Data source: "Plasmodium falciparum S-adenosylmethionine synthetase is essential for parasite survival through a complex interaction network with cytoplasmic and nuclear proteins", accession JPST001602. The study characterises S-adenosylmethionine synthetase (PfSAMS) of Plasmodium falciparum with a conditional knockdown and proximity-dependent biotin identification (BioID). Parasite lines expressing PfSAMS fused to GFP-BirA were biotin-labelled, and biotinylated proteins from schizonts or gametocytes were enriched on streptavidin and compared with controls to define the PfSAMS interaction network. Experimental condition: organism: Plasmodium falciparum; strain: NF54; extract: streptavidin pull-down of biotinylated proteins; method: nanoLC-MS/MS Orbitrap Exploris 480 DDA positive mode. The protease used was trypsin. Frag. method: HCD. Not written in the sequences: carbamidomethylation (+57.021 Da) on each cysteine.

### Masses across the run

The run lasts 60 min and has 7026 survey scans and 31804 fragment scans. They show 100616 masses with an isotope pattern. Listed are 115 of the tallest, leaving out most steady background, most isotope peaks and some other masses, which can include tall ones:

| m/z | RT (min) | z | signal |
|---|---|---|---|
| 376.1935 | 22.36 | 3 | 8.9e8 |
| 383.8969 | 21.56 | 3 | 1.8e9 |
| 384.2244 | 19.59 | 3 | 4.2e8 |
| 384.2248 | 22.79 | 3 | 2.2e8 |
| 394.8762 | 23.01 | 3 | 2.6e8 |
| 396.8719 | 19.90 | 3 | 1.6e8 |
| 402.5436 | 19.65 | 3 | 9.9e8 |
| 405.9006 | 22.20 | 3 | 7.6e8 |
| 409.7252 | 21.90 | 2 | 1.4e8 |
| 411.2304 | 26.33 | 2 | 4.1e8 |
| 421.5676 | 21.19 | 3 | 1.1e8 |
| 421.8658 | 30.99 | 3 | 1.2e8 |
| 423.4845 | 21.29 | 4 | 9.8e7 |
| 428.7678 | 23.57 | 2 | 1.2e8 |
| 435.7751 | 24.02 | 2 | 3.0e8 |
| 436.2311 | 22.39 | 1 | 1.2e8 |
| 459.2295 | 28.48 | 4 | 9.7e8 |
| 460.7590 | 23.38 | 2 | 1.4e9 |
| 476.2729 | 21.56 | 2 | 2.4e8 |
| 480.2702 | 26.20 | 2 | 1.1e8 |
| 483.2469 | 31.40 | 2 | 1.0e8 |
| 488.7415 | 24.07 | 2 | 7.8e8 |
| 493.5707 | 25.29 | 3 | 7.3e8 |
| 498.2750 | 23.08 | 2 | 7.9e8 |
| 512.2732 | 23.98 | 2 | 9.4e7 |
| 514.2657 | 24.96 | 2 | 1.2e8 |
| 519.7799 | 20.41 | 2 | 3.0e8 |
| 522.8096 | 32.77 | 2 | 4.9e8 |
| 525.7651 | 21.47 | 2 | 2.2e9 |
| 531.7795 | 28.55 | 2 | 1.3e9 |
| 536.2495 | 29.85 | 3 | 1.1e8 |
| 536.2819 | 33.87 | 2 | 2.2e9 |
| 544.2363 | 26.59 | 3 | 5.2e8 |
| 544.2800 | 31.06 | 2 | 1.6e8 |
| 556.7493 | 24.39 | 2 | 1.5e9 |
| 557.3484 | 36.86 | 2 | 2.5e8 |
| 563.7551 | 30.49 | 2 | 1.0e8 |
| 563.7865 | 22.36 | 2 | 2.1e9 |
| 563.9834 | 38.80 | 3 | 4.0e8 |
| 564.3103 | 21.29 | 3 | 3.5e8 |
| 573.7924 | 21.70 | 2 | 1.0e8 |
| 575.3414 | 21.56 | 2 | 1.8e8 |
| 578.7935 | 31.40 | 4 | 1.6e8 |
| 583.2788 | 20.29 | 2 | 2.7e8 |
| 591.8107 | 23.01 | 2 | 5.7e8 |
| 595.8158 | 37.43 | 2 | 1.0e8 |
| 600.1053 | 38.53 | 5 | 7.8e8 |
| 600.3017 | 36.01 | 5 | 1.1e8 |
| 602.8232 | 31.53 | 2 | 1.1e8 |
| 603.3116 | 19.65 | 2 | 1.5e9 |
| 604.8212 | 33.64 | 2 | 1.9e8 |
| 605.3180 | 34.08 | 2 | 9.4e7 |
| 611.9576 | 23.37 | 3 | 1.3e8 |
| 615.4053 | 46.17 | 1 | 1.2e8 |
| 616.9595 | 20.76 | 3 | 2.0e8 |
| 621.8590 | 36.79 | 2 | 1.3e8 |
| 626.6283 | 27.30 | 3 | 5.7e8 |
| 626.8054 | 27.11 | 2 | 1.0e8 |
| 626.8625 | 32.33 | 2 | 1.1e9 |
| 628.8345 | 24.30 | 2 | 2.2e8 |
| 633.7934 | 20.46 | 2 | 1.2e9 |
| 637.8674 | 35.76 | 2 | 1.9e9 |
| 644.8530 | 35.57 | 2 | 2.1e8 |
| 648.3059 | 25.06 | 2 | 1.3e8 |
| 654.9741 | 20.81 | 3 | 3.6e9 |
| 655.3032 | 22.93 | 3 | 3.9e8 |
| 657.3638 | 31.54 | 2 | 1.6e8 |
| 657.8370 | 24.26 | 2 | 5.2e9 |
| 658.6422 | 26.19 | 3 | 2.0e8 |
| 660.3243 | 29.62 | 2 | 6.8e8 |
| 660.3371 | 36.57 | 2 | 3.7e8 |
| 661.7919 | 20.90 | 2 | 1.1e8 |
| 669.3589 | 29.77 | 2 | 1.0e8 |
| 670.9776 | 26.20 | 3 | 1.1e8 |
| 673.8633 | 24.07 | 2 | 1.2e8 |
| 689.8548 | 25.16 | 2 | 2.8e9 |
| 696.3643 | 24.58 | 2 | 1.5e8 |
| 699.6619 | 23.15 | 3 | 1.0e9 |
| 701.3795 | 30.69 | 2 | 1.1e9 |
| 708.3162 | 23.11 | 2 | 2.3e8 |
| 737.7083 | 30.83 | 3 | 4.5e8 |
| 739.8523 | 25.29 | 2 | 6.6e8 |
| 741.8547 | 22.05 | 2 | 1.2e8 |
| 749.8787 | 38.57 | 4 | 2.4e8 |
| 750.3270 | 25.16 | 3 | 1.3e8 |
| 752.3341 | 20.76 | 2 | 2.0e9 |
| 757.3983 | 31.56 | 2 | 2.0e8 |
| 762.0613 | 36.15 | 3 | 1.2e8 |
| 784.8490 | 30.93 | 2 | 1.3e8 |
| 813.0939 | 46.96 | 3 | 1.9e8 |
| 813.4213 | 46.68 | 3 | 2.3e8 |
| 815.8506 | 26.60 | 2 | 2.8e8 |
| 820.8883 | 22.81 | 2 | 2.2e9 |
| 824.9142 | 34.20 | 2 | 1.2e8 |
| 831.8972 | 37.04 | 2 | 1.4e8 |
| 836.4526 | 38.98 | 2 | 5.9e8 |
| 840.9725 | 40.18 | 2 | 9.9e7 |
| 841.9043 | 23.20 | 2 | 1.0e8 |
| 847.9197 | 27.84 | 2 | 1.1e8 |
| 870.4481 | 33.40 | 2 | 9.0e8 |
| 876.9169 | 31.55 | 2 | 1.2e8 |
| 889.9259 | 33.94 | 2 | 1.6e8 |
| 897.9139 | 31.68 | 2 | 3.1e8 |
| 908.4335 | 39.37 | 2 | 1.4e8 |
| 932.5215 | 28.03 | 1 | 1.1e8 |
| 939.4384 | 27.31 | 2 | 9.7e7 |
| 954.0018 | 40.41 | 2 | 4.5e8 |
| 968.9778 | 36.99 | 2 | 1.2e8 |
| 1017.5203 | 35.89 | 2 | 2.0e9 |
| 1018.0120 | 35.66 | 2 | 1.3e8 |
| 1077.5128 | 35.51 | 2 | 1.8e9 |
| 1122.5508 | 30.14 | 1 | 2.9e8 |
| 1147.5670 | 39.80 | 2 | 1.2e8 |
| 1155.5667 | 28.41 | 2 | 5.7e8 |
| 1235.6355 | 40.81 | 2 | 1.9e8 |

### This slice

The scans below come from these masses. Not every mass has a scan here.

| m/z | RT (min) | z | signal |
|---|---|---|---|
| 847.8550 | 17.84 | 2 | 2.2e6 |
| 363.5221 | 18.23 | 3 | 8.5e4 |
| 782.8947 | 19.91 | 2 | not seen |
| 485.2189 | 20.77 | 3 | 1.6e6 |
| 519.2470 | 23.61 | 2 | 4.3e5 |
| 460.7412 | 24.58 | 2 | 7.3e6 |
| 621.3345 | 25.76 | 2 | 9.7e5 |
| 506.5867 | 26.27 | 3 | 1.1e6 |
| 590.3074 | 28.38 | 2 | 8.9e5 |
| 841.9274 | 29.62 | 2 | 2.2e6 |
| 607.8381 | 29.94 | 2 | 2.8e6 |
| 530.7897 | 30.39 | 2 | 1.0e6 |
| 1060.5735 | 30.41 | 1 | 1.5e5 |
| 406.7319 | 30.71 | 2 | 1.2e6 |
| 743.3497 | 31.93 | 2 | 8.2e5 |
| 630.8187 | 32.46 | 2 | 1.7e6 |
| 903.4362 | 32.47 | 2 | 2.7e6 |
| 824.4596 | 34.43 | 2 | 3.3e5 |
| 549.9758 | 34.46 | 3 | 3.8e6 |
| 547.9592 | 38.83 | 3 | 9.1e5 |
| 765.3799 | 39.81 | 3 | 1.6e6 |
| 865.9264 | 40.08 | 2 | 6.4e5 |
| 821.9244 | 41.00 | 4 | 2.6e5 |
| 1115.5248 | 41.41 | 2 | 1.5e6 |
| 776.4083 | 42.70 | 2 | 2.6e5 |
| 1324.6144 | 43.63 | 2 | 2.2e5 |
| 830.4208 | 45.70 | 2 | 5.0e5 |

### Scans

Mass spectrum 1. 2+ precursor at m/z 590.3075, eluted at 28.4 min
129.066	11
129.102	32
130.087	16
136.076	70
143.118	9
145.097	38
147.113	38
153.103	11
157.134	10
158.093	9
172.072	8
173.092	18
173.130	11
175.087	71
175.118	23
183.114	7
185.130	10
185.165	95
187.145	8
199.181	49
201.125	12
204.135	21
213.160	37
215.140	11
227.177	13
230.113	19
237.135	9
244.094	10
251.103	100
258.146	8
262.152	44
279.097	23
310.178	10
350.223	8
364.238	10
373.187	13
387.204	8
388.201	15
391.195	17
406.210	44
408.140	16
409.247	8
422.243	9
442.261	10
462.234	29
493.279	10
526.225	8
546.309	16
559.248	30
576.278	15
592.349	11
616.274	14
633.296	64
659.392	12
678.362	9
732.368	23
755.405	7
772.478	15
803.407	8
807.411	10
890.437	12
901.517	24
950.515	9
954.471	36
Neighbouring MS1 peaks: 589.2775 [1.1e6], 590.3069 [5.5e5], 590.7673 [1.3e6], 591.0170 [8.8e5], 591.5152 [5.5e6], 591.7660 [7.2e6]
Best hit: DYELLHVYK
Match confidence: high
Assignments: 129.102 is y1-H2O, 130.087 is y1-NH3, 136.076 is imm. Y, 147.113 is y1, 251.103 is a2, 279.097 is b2, 310.178 is y2, 350.223 is int. LHV, 364.238 is int. LLH, 408.140 is b3, 409.247 is y3, 442.261 is y7-H2O++, 493.279 is int. ELLH, 546.309 is y4, 659.392 is y5, 772.478 is y6, 901.517 is y7

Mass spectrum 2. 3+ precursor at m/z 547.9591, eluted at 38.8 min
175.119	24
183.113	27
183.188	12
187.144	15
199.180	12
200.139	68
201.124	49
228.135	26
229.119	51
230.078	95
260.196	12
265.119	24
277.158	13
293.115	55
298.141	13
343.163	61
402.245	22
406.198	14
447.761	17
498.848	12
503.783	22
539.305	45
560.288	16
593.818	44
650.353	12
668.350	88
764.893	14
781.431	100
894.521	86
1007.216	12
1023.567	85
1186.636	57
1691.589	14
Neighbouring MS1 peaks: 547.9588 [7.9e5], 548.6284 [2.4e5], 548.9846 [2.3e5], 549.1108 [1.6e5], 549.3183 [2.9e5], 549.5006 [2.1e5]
Best hit: IDNIYEIIEHNLR
Match confidence: high
Assignments: 175.119 is y1, 200.139 is int. NI-CO, 201.124 is a2, 228.135 is int. NI, 229.119 is b2, 230.078 is int. DN, 265.119 is int. YE-CO, 293.115 is int. YE, 343.163 is b3, 402.245 is y3, 406.198 is int. IYE, 447.761 is y7++, 539.305 is y4, 593.818 is y9++, 650.353 is y10++, 668.350 is y5, 764.893 is y12++, 781.431 is y6, 894.521 is y7, 1023.567 is y8, 1186.636 is y9

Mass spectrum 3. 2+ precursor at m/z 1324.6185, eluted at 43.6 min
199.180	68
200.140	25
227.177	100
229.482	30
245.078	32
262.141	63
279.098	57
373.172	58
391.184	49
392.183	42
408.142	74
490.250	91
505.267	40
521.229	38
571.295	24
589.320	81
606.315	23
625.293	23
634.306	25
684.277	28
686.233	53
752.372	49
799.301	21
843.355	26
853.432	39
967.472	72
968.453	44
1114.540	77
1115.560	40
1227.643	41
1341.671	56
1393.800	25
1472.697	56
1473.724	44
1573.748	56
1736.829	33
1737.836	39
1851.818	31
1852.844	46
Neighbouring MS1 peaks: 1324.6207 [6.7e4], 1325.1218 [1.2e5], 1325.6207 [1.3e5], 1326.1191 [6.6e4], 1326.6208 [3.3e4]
Best hit: LLYDEYDYTMNIFNTYVVEDK
Match confidence: high
Assignments: 199.180 is a2, 227.177 is b2, 245.078 is int. DE, 262.141 is y2, 279.098 is int. YD, 373.172 is y3-H2O, 391.184 is y3, 392.183 is int. LYD, 408.142 is int. YDE, 490.250 is y4, 505.267 is b4, 521.229 is int. LYDE, 589.320 is y5, 606.315 is a5, 634.306 is b5, 752.372 is y6, 853.432 is y7, 967.472 is y8, 1114.540 is y9, 1227.643 is y10, 1341.671 is y11, 1472.697 is y12, 1573.748 is y13, 1736.829 is y14, 1737.836 is y14 isotope, 1851.818 is y15

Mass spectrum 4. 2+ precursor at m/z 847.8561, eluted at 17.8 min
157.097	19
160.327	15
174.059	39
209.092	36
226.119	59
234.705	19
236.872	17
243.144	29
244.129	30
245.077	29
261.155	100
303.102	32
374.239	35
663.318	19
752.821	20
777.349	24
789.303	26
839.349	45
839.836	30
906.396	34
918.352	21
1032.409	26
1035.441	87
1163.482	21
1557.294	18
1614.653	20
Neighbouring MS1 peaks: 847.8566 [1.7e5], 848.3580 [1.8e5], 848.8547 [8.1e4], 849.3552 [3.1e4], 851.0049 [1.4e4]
Best hit: (ac)-MEDNKEENCELNK
Match confidence: high
Assignments: 174.059 is b1, 243.144 is y2-H2O, 244.129 is y2-NH3, 245.077 is int. ED, 261.155 is y2, 303.102 is b2, 374.239 is y3, 663.318 is y5, 752.821 is y12-NH3++, 777.349 is y6, 789.303 is b6, 839.349 is p-NH3++, 906.396 is y7, 918.352 is b7, 1032.409 is b8, 1035.441 is y8

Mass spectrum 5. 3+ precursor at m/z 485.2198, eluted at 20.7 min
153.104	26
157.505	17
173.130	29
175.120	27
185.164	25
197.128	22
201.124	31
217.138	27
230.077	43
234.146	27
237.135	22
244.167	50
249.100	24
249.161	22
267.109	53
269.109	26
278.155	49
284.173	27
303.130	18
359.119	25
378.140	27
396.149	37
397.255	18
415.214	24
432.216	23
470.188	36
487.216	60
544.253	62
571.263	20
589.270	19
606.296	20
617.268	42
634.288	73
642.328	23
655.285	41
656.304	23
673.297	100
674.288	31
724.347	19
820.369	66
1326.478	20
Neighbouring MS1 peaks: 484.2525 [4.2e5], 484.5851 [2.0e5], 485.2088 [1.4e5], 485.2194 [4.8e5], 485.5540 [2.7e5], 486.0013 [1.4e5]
Best hit: KNDEFFEEHMK
Match confidence: high
Assignments: 230.077 is int. ND, 249.100 is int. EH-H2O, 267.109 is int. EH, 269.109 is int. HM, 278.155 is y2, 359.119 is int. NDE, 378.140 is int. EEH-H2O, 396.149 is int. EEH, 415.214 is y3, 470.188 is b4-NH3, 487.216 is b4, 544.253 is y4, 634.288 is b5, 655.285 is y5-H2O, 673.297 is y5, 820.369 is y6

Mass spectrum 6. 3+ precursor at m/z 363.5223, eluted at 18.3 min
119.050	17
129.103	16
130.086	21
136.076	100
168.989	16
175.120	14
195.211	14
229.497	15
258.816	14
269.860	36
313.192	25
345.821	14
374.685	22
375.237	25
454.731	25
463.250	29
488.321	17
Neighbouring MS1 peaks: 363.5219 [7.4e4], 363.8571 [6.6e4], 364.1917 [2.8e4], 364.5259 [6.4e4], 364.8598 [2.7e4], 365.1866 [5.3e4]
Best hit: YGENHISIR
Match confidence: high
Assignments: 136.076 is imm. Y, 175.120 is y1, 313.192 is y5++, 375.237 is y3, 454.731 is y8-NH3++, 463.250 is y8++, 488.321 is y4

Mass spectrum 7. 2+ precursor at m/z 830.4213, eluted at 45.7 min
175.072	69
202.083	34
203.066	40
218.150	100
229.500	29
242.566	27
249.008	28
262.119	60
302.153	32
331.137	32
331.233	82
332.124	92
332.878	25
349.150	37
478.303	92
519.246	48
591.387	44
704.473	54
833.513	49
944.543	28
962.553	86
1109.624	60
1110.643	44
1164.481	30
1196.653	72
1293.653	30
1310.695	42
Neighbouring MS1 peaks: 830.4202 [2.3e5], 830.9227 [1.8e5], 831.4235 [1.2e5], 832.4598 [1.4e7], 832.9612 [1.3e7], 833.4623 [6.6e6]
Best hit: DSFNSFEEILFIAK
Match confidence: high
Assignments: 175.072 is a2, 202.083 is int. NS, 203.066 is b2, 218.150 is y2, 262.119 is int. FN, 331.137 is int. SFN-H2O, 331.233 is y3, 332.124 is b3-H2O, 349.150 is int. SFN, 478.303 is y4, 519.246 is int. FEEI, 591.387 is y5, 704.473 is y6, 833.513 is y7, 944.543 is y8-H2O, 962.553 is y8, 1109.624 is y9, 1196.653 is y10, 1310.695 is y11

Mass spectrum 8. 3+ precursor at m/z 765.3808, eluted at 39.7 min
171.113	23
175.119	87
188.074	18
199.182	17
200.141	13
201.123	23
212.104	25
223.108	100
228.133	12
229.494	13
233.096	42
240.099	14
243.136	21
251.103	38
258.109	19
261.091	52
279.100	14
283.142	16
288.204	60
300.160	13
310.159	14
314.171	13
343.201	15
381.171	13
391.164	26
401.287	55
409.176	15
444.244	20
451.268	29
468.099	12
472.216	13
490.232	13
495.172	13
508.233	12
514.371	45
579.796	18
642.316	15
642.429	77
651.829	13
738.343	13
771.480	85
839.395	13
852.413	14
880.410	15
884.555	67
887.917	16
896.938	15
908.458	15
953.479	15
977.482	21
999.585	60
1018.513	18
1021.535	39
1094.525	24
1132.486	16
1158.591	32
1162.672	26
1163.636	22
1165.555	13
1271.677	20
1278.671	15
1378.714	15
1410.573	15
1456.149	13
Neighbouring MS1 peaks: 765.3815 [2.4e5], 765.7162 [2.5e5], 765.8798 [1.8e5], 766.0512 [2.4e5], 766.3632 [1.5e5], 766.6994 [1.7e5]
Best hit: none found

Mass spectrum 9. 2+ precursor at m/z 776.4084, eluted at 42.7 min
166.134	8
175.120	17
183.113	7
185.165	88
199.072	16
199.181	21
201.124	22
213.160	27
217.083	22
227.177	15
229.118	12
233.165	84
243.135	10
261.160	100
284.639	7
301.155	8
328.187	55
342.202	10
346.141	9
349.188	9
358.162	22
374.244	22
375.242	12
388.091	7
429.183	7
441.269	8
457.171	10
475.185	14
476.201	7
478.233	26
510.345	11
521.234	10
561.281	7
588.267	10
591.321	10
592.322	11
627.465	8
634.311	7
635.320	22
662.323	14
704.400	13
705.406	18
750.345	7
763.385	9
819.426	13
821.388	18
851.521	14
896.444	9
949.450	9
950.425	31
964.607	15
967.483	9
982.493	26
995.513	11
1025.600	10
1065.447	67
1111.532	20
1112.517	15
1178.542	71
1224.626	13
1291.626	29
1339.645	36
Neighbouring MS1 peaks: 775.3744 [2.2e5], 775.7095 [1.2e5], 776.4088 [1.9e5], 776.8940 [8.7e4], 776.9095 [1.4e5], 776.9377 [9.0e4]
Best hit: LVDLEYDLIEAMK
Match confidence: high
Assignments: 185.165 is a2, 213.160 is b2, 328.187 is b3, 342.202 is int. DLI, 349.188 is y3, 358.162 is int. DLE, 441.269 is b4, 478.233 is y4, 591.321 is y5, 704.400 is y6, 819.426 is y7, 982.493 is y8, 1111.532 is y9, 1224.626 is y10, 1339.645 is y11
Likely interfering peptide: LFILDEADEMLSR, 2+, precursor 776.39. Ions: 175.120 is y1, 261.160 is b2, 374.244 is b3, 635.320 is y5, 750.345 is y6, 821.388 is y7, 950.425 is y8, 1065.447 is y9, 1178.542 is y10, 1291.626 is y11

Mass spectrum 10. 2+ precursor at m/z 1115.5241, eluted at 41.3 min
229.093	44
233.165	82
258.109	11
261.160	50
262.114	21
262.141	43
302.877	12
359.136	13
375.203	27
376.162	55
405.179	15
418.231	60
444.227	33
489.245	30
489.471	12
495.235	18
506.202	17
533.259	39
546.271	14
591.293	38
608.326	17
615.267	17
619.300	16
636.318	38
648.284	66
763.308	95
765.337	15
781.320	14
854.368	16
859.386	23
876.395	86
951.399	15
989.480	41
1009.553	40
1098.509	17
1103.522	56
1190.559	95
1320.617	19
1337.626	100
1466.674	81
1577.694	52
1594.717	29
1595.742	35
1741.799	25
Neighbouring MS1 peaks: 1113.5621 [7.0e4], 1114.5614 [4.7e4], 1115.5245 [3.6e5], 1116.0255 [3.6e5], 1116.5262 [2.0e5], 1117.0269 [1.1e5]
Best hit: IFNNFQEFSNLLDDDGVDK
Match confidence: high
Assignments: 229.093 is int. NN, 233.165 is a2, 258.109 is int. QE, 261.160 is b2, 262.141 is y2, 375.203 is b3, 376.162 is int. FNN, 405.179 is int. FQE, 418.231 is y4, 489.245 is b4, 533.259 is y5, 636.318 is b5, 648.284 is y6, 763.308 is y7, 876.395 is y8, 989.480 is y9, 1103.522 is y10, 1190.559 is y11, 1337.626 is y12, 1466.674 is y13, 1577.694 is y14-NH3, 1594.717 is y14, 1741.799 is y15

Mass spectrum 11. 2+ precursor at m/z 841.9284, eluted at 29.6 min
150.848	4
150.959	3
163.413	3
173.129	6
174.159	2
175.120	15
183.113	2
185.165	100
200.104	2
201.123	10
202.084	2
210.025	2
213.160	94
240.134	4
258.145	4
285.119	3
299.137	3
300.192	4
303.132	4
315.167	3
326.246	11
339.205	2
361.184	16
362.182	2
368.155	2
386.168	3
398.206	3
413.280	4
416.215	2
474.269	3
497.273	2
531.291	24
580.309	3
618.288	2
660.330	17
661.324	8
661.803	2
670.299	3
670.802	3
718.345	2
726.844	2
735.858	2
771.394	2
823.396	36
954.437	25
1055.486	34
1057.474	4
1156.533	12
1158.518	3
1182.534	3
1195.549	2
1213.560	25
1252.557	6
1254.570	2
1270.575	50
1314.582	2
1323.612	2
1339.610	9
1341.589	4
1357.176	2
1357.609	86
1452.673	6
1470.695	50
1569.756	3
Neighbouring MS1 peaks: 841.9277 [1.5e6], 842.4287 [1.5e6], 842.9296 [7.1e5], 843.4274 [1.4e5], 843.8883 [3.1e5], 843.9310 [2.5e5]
Best hit: IVLSGGTTMYEGIGER
Match confidence: high
Assignments: 173.129 is int. LS-CO, 175.120 is y1, 183.113 is int. LS-H2O, 185.165 is a2, 201.123 is int. LS, 202.084 is int. SGG, 213.160 is b2, 240.134 is int. LSG-H2O, 258.145 is int. LSG, 300.192 is int. VLS, 303.132 is int. SGGT, 315.167 is int. LSGG, 326.246 is b3, 361.184 is y3, 413.280 is b4, 474.269 is y4, 531.291 is y5, 660.330 is y6, 670.299 is y13-H2O++, 670.802 is y13-NH3++, 726.844 is y14-H2O++, 735.858 is y14++, 823.396 is y7, 954.437 is y8, 1055.486 is y9, 1156.533 is y10, 1195.549 is y11-H2O, 1213.560 is y11, 1252.557 is y12-H2O, 1270.575 is y12, 1339.610 is y13-H2O, 1357.609 is y13, 1452.673 is y14-H2O, 1470.695 is y14, 1569.756 is y15

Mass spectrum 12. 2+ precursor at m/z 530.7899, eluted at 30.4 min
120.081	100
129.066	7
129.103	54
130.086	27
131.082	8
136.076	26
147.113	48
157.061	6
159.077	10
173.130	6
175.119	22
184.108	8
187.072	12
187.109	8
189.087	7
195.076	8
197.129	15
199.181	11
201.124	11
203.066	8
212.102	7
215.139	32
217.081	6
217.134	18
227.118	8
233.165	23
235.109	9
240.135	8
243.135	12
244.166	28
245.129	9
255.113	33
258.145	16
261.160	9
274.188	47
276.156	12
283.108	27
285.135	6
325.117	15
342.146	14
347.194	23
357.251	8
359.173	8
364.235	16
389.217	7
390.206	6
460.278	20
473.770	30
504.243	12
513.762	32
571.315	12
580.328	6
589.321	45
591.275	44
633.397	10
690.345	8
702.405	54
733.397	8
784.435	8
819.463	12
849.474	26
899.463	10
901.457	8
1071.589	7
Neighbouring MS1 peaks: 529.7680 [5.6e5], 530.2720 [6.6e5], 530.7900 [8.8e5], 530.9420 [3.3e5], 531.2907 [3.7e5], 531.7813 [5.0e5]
Best hit: NPFLEIAEK
Match confidence: high
Assignments: 120.081 is imm. F, 129.103 is y1-H2O, 130.086 is y1-NH3, 147.113 is y1, 184.108 is a2, 195.076 is b2-NH3, 212.102 is b2, 258.145 is y2-H2O, 276.156 is y2, 342.146 is b3-NH3, 347.194 is y3, 359.173 is b3, 390.206 is int. FLE, 460.278 is y4, 473.770 is y8++, 571.315 is y5-H2O, 589.321 is y5, 702.405 is y6, 849.474 is y7
Likely interfering peptide: LLHFSVSDVSDDVR, 3+, precursor 530.27. Ions: 175.119 is y1, 274.188 is y2, 364.235 is b3, 389.217 is y3, 504.243 is y4, 591.275 is y5, 690.345 is y6, 784.435 is b7, 899.463 is b8

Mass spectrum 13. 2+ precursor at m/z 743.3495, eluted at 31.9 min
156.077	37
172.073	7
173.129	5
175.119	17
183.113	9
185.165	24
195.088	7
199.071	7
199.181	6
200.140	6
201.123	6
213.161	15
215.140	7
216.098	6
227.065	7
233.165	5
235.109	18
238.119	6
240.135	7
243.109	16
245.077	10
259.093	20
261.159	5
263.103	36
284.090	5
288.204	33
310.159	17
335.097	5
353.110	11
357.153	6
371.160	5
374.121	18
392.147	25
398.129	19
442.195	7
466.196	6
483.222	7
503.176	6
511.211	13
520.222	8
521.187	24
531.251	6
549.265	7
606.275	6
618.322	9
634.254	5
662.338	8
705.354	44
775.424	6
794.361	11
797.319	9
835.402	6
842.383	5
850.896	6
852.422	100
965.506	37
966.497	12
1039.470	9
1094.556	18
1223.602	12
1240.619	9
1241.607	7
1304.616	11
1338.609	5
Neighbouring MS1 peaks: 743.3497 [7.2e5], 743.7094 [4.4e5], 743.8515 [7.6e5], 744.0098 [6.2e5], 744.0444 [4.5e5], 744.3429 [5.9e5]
Best hit: FDEEIFSTNDLR
Match confidence: high
Assignments: 175.119 is y1, 216.098 is int. TN, 227.065 is int. DE-H2O, 233.165 is int. IF-CO, 235.109 is a2, 245.077 is int. DE, 259.093 is int. EE, 261.159 is int. IF, 263.103 is b2, 288.204 is y2, 374.121 is int. DEE, 392.147 is b3, 503.176 is b4-H2O, 521.187 is b4, 618.322 is y5, 705.354 is y6, 835.402 is y7-NH3, 852.422 is y7, 965.506 is y8, 1094.556 is y9, 1223.602 is y10, 1338.609 is y11

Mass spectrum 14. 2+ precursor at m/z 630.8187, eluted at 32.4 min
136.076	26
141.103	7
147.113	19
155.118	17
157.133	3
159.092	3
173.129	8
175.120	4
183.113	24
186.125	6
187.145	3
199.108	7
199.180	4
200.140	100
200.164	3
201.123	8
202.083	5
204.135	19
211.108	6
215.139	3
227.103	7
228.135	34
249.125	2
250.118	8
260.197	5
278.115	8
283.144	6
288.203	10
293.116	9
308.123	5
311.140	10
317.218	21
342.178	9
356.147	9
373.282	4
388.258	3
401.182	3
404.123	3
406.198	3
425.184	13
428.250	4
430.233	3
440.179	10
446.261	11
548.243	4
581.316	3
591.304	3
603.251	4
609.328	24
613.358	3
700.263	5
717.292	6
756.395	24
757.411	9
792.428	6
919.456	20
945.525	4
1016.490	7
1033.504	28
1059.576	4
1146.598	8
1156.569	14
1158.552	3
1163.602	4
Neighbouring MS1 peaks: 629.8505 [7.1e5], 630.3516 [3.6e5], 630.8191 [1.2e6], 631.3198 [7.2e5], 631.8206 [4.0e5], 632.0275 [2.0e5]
Best hit: NLNYFYELGK
Match confidence: high
Assignments: 136.076 is imm. Y, 147.113 is y1, 186.125 is y2-H2O, 200.140 is a2, 204.135 is y2, 211.108 is b2-NH3, 228.135 is b2, 250.118 is int. NY-CO, 278.115 is int. NY, 283.144 is int. YF-CO, 293.116 is int. YE, 311.140 is int. YF, 317.218 is y3, 342.178 is b3, 406.198 is int. YEL, 425.184 is int. NYF, 428.250 is y4-H2O, 440.179 is int. FYE, 446.261 is y4, 603.251 is int. YFYE, 609.328 is y5, 756.395 is y6, 919.456 is y7, 1033.504 is y8, 1146.598 is y9

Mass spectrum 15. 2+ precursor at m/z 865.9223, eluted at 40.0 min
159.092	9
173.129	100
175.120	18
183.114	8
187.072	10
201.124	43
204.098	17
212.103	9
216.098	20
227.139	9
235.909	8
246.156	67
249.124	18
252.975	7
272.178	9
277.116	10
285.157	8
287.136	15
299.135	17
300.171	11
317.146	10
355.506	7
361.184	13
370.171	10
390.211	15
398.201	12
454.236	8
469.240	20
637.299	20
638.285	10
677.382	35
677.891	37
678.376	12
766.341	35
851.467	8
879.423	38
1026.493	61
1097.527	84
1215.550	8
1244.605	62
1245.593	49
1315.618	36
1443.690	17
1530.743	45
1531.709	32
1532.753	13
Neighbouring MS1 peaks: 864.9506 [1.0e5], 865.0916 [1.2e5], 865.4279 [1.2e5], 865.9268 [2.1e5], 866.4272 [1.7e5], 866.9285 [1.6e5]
Best hit: TVSGAAFAFIEFEDAR
Match confidence: high
Assignments: 173.129 is a2, 175.120 is y1, 183.114 is b2-H2O, 187.072 is int. DA, 201.124 is b2, 216.098 is int. SGA, 246.156 is y2, 287.136 is int. SGAA, 361.184 is y3, 398.201 is b5-H2O, 469.240 is b6-H2O, 637.299 is y5, 766.341 is y6, 879.423 is y7, 1026.493 is y8, 1097.527 is y9, 1244.605 is y10, 1315.618 is y11, 1443.690 is y13, 1530.743 is y14

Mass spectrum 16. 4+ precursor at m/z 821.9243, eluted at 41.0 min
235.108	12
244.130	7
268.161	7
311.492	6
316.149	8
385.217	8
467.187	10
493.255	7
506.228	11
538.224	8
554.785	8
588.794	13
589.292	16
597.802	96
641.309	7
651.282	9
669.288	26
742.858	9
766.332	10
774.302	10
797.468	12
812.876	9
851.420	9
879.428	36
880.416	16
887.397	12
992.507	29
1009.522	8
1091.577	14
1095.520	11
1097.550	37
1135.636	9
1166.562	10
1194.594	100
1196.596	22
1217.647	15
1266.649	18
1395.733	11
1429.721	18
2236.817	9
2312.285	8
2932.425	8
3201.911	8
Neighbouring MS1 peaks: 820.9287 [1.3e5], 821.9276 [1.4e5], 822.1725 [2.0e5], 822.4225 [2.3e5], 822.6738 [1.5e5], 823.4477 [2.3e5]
Best hit: DFDKYPIIVDSNEQILSLPPIINCDHTK
Match confidence: fairly high
Assignments: 235.108 is a2, 244.130 is int. DK, 385.217 is y3, 506.228 is b4, 588.794 is y10-H2O++, 589.292 is y10-NH3++, 597.802 is y10++, 651.282 is b5-H2O, 669.288 is b5, 766.332 is b6, 879.428 is b7, 880.416 is b15-H2O++, 887.397 is y7, 992.507 is b8, 1091.577 is b9, 1097.550 is y9, 1194.594 is y10

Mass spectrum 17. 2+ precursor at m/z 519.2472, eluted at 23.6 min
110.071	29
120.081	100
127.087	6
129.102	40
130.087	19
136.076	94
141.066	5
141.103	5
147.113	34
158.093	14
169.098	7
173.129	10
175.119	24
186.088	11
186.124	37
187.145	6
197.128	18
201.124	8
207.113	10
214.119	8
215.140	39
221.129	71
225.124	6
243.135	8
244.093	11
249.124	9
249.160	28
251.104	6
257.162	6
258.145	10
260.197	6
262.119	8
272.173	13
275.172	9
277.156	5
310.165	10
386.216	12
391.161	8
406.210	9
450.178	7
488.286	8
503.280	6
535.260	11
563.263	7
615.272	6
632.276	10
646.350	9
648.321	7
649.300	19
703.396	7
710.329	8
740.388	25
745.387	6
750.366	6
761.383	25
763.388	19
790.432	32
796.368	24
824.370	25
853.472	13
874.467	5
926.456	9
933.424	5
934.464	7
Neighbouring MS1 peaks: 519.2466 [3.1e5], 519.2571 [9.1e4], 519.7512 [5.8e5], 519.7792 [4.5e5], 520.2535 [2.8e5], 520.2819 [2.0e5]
Best hit: NVNFICDR
Match confidence: fairly high
Assignments: 120.081 is imm. F, 158.093 is y1-NH3, 175.119 is y1, 186.124 is a2, 214.119 is b2, 450.178 is y3, 563.263 is y4, 710.329 is y5, 824.370 is y6

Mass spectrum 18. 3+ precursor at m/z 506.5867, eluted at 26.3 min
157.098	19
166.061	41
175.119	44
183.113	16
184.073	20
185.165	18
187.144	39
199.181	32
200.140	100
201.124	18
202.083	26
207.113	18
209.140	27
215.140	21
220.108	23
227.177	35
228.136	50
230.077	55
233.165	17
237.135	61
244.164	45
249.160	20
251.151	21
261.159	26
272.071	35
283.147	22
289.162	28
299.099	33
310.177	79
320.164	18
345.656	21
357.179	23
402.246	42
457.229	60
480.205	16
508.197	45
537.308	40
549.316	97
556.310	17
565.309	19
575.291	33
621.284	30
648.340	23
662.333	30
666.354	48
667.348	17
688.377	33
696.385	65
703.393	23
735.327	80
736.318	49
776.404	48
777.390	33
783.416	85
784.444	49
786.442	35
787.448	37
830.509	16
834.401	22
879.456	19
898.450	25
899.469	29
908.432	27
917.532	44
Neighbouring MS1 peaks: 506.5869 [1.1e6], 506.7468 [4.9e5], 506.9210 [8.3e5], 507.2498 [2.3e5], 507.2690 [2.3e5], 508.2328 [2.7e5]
Best hit: ECVHLNVENIYK
Match confidence: fairly high
Assignments: 272.071 is b2-H2O, 310.177 is y2, 357.179 is int. ENI, 508.197 is b4-H2O, 537.308 is y4, 556.310 is y9-H2O++, 565.309 is y9++, 621.284 is b5-H2O, 648.340 is y5-H2O, 666.354 is y5, 735.327 is b6-H2O, 736.318 is b6-NH3, 834.401 is b7-H2O, 879.456 is y7

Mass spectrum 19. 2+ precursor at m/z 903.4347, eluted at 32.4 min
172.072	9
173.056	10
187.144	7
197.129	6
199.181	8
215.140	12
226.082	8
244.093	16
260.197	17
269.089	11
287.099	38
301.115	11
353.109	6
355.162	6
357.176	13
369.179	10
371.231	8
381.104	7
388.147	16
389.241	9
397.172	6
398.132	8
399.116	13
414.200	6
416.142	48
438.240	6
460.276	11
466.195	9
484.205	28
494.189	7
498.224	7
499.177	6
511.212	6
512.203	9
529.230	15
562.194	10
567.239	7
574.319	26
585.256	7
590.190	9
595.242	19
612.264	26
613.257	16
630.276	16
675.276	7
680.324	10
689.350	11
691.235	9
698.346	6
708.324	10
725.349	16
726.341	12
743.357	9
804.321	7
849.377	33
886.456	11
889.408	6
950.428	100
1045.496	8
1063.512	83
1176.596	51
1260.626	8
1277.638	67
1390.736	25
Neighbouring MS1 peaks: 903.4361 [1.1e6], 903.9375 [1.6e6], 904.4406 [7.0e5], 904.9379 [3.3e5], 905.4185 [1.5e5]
Best hit: DGNELTLLTCDNAEIK
Match confidence: high
Assignments: 172.072 is int. GN, 173.056 is b2, 187.144 is int. LT-CO, 197.129 is int. LT-H2O, 215.140 is int. LT, 226.082 is int. NE-H2O, 244.093 is int. NE, 260.197 is y2, 269.089 is b3-H2O, 287.099 is b3, 301.115 is int. GNE, 357.176 is int. NEL, 371.231 is y3-H2O, 388.147 is a4, 389.241 is y3, 398.132 is b4-H2O, 399.116 is b4-NH3, 414.200 is int. GNEL, 416.142 is b4, 460.276 is y4, 511.212 is b5-H2O, 512.203 is b5-NH3, 529.230 is b5, 574.319 is y5, 612.264 is b6-H2O, 613.257 is b6-NH3, 630.276 is b6, 689.350 is y6, 725.349 is b7-H2O, 726.341 is b7-NH3, 743.357 is b7, 849.377 is y7, 950.428 is y8, 1045.496 is y9-H2O, 1063.512 is y9, 1176.596 is y10, 1260.626 is y11-NH3, 1277.638 is y11, 1390.736 is y12

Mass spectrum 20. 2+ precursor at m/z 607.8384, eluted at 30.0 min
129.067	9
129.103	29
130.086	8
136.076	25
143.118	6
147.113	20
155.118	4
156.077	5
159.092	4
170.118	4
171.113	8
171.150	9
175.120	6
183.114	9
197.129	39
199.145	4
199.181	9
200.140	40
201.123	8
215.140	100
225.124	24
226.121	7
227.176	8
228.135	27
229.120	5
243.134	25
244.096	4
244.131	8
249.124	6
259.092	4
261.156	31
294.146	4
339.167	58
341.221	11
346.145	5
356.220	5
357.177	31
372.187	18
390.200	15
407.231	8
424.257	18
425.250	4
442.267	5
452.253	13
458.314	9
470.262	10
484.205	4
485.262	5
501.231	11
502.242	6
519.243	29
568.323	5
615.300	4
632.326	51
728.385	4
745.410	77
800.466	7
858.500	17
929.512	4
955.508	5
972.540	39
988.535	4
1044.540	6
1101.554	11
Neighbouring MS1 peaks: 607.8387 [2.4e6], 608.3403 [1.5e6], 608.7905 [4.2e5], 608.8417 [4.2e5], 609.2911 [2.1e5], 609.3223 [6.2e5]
Best hit: EINILLEENK
Match confidence: high
Assignments: 129.103 is y1-H2O, 130.086 is y1-NH3, 147.113 is y1, 199.181 is int. IL-CO, 200.140 is int. IN-CO, 215.140 is a2, 225.124 is b2-H2O, 227.176 is int. IL, 228.135 is int. IN, 243.134 is b2, 244.131 is y2-NH3, 259.092 is int. EE, 261.156 is y2, 339.167 is b3-H2O, 341.221 is int. INI, 356.220 is int. LLE, 357.177 is b3, 372.187 is y3-H2O, 390.200 is y3, 442.267 is a4, 452.253 is b4-H2O, 470.262 is b4, 485.262 is int. LLEE, 501.231 is y4-H2O, 519.243 is y4, 615.300 is y5-NH3, 632.326 is y5, 728.385 is y6-NH3, 745.410 is y6, 858.500 is y7, 955.508 is y8-NH3, 972.540 is y8
Likely interfering peptide: LGDEDNLGLLR, 2+, precursor 607.82. Ions: 171.113 is b2, 175.120 is y1, 800.466 is y7, 929.512 is y8, 1044.540 is y9, 1101.554 is y10

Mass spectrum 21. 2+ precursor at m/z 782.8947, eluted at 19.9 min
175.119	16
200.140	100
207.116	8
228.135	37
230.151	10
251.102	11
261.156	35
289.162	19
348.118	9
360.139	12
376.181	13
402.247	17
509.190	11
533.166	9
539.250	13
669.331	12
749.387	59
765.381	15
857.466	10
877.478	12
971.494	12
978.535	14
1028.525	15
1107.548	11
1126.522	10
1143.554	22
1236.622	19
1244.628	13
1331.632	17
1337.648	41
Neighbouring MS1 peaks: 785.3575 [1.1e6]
Best hit: NLTEETKPIYDNK
Match confidence: fairly high
Assignments: 200.140 is a2, 228.135 is b2, 230.151 is int. TK, 261.156 is y2, 360.139 is int. TEE, 376.181 is y3, 539.250 is y4, 669.331 is y11++, 749.387 is y6, 877.478 is y7, 978.535 is y8, 1107.548 is y9, 1236.622 is y10, 1337.648 is y11
Likely interfering peptide: FSSTDGNNNNIINR, 2+, precursor 783.37. Ions: 175.119 is y1, 289.162 is y2, 402.247 is y3, 1028.525 is y9, 1143.554 is y10, 1331.632 is y12

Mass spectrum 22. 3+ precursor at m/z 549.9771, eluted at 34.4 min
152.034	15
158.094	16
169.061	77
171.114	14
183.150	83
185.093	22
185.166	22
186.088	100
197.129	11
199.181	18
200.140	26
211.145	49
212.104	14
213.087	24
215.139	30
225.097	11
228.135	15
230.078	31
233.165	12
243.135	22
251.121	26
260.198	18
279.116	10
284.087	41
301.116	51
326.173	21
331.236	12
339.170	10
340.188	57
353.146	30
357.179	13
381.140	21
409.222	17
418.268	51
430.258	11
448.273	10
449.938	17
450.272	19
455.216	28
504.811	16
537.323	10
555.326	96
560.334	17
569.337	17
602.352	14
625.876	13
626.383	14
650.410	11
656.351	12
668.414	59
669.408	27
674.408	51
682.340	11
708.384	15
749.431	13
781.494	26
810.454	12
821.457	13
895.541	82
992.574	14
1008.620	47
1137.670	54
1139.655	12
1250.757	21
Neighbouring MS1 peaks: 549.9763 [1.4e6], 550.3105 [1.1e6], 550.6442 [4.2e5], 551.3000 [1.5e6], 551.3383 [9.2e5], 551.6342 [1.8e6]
Best hit: ANDPLEINLIHSALK
Match confidence: high
Assignments: 158.094 is a2, 169.061 is b2-NH3, 183.150 is int. PL-CO, 185.093 is int. DP-CO, 186.088 is b2, 200.140 is int. IN-CO, 211.145 is int. PL, 213.087 is int. DP, 215.139 is int. LE-CO, 225.097 is int. HS, 228.135 is int. IN, 230.078 is int. ND, 243.135 is int. LE, 260.198 is y2, 284.087 is b3-NH3, 301.116 is b3, 326.173 is int. DPL, 331.236 is y3, 339.170 is int. EIN-H2O, 340.188 is int. PLE, 357.179 is int. EIN, 381.140 is b4-NH3, 409.222 is int. IHSA, 418.268 is y4, 448.273 is y8++, 449.938 is y12+++, 450.272 is y12+++ isotope, 455.216 is int. DPLE, 504.811 is y9++, 537.323 is y5-H2O, 555.326 is y5, 560.334 is y10-H2O++, 569.337 is y10++, 625.876 is y11++, 626.383 is y11++ isotope, 650.410 is y6-H2O, 668.414 is y6, 674.408 is y12++, 781.494 is y7, 895.541 is y8, 1008.620 is y9, 1137.670 is y10, 1250.757 is y11

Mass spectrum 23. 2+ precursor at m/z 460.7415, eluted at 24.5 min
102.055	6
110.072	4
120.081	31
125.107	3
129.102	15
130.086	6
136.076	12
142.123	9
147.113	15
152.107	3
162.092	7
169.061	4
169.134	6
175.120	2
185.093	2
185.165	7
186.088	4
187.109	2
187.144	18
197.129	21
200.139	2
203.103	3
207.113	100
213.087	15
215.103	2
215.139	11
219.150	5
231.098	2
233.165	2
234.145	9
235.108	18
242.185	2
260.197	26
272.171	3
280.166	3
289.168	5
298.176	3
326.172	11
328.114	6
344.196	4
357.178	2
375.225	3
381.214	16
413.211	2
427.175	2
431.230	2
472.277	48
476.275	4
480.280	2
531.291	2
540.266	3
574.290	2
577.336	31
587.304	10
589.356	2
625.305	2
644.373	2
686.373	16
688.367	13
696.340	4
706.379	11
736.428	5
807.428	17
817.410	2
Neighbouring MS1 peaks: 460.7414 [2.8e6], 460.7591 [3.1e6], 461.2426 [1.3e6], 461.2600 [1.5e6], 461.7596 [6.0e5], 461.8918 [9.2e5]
Best hit: SFVDPDIK
Match confidence: high
Assignments: 120.081 is imm. F, 129.102 is y1-H2O, 130.086 is y1-NH3, 147.113 is y1, 185.093 is int. DP-CO, 187.109 is int. VD-CO, 207.113 is a2, 213.087 is int. DP, 215.103 is int. VD, 235.108 is b2, 242.185 is y2-H2O, 260.197 is y2, 326.172 is int. PDI, 328.114 is int. DPD, 375.225 is y3, 472.277 is y4, 587.304 is y5, 686.373 is y6

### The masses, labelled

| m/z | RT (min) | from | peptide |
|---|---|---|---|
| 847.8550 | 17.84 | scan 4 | (ac)-MEDNKEENCELNK |
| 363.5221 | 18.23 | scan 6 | YGENHISIR |
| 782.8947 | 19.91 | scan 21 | NLTEETKPIYDNK |
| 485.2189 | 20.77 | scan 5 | KNDEFFEEHMK |
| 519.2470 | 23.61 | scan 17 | NVNFICDR |
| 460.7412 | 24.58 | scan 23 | SFVDPDIK |
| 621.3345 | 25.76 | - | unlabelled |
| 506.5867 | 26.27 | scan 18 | ECVHLNVENIYK |
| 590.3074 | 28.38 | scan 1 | DYELLHVYK |
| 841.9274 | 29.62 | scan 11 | IVLSGGTTMYEGIGER |
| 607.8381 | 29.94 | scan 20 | EINILLEENK |
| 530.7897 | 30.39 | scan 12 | NPFLEIAEK |
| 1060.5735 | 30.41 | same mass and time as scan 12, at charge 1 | NPFLEIAEK |
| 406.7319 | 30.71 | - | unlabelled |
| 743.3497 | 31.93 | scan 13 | FDEEIFSTNDLR |
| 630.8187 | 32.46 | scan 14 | NLNYFYELGK |
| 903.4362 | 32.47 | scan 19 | DGNELTLLTCDNAEIK |
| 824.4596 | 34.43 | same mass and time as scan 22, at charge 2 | ANDPLEINLIHSALK |
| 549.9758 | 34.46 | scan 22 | ANDPLEINLIHSALK |
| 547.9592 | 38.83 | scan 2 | IDNIYEIIEHNLR |
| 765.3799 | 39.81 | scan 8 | unlabelled |
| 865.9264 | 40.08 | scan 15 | TVSGAAFAFIEFEDAR |
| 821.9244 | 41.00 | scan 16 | DFDKYPIIVDSNEQILSLPPIINCDHTK |
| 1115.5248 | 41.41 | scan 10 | IFNNFQEFSNLLDDDGVDK |
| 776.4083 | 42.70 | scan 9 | LVDLEYDLIEAMK |
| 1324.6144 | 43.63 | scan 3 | LLYDEYDYTMNIFNTYVVEDK |
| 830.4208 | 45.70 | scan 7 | DSFNSFEEILFIAK |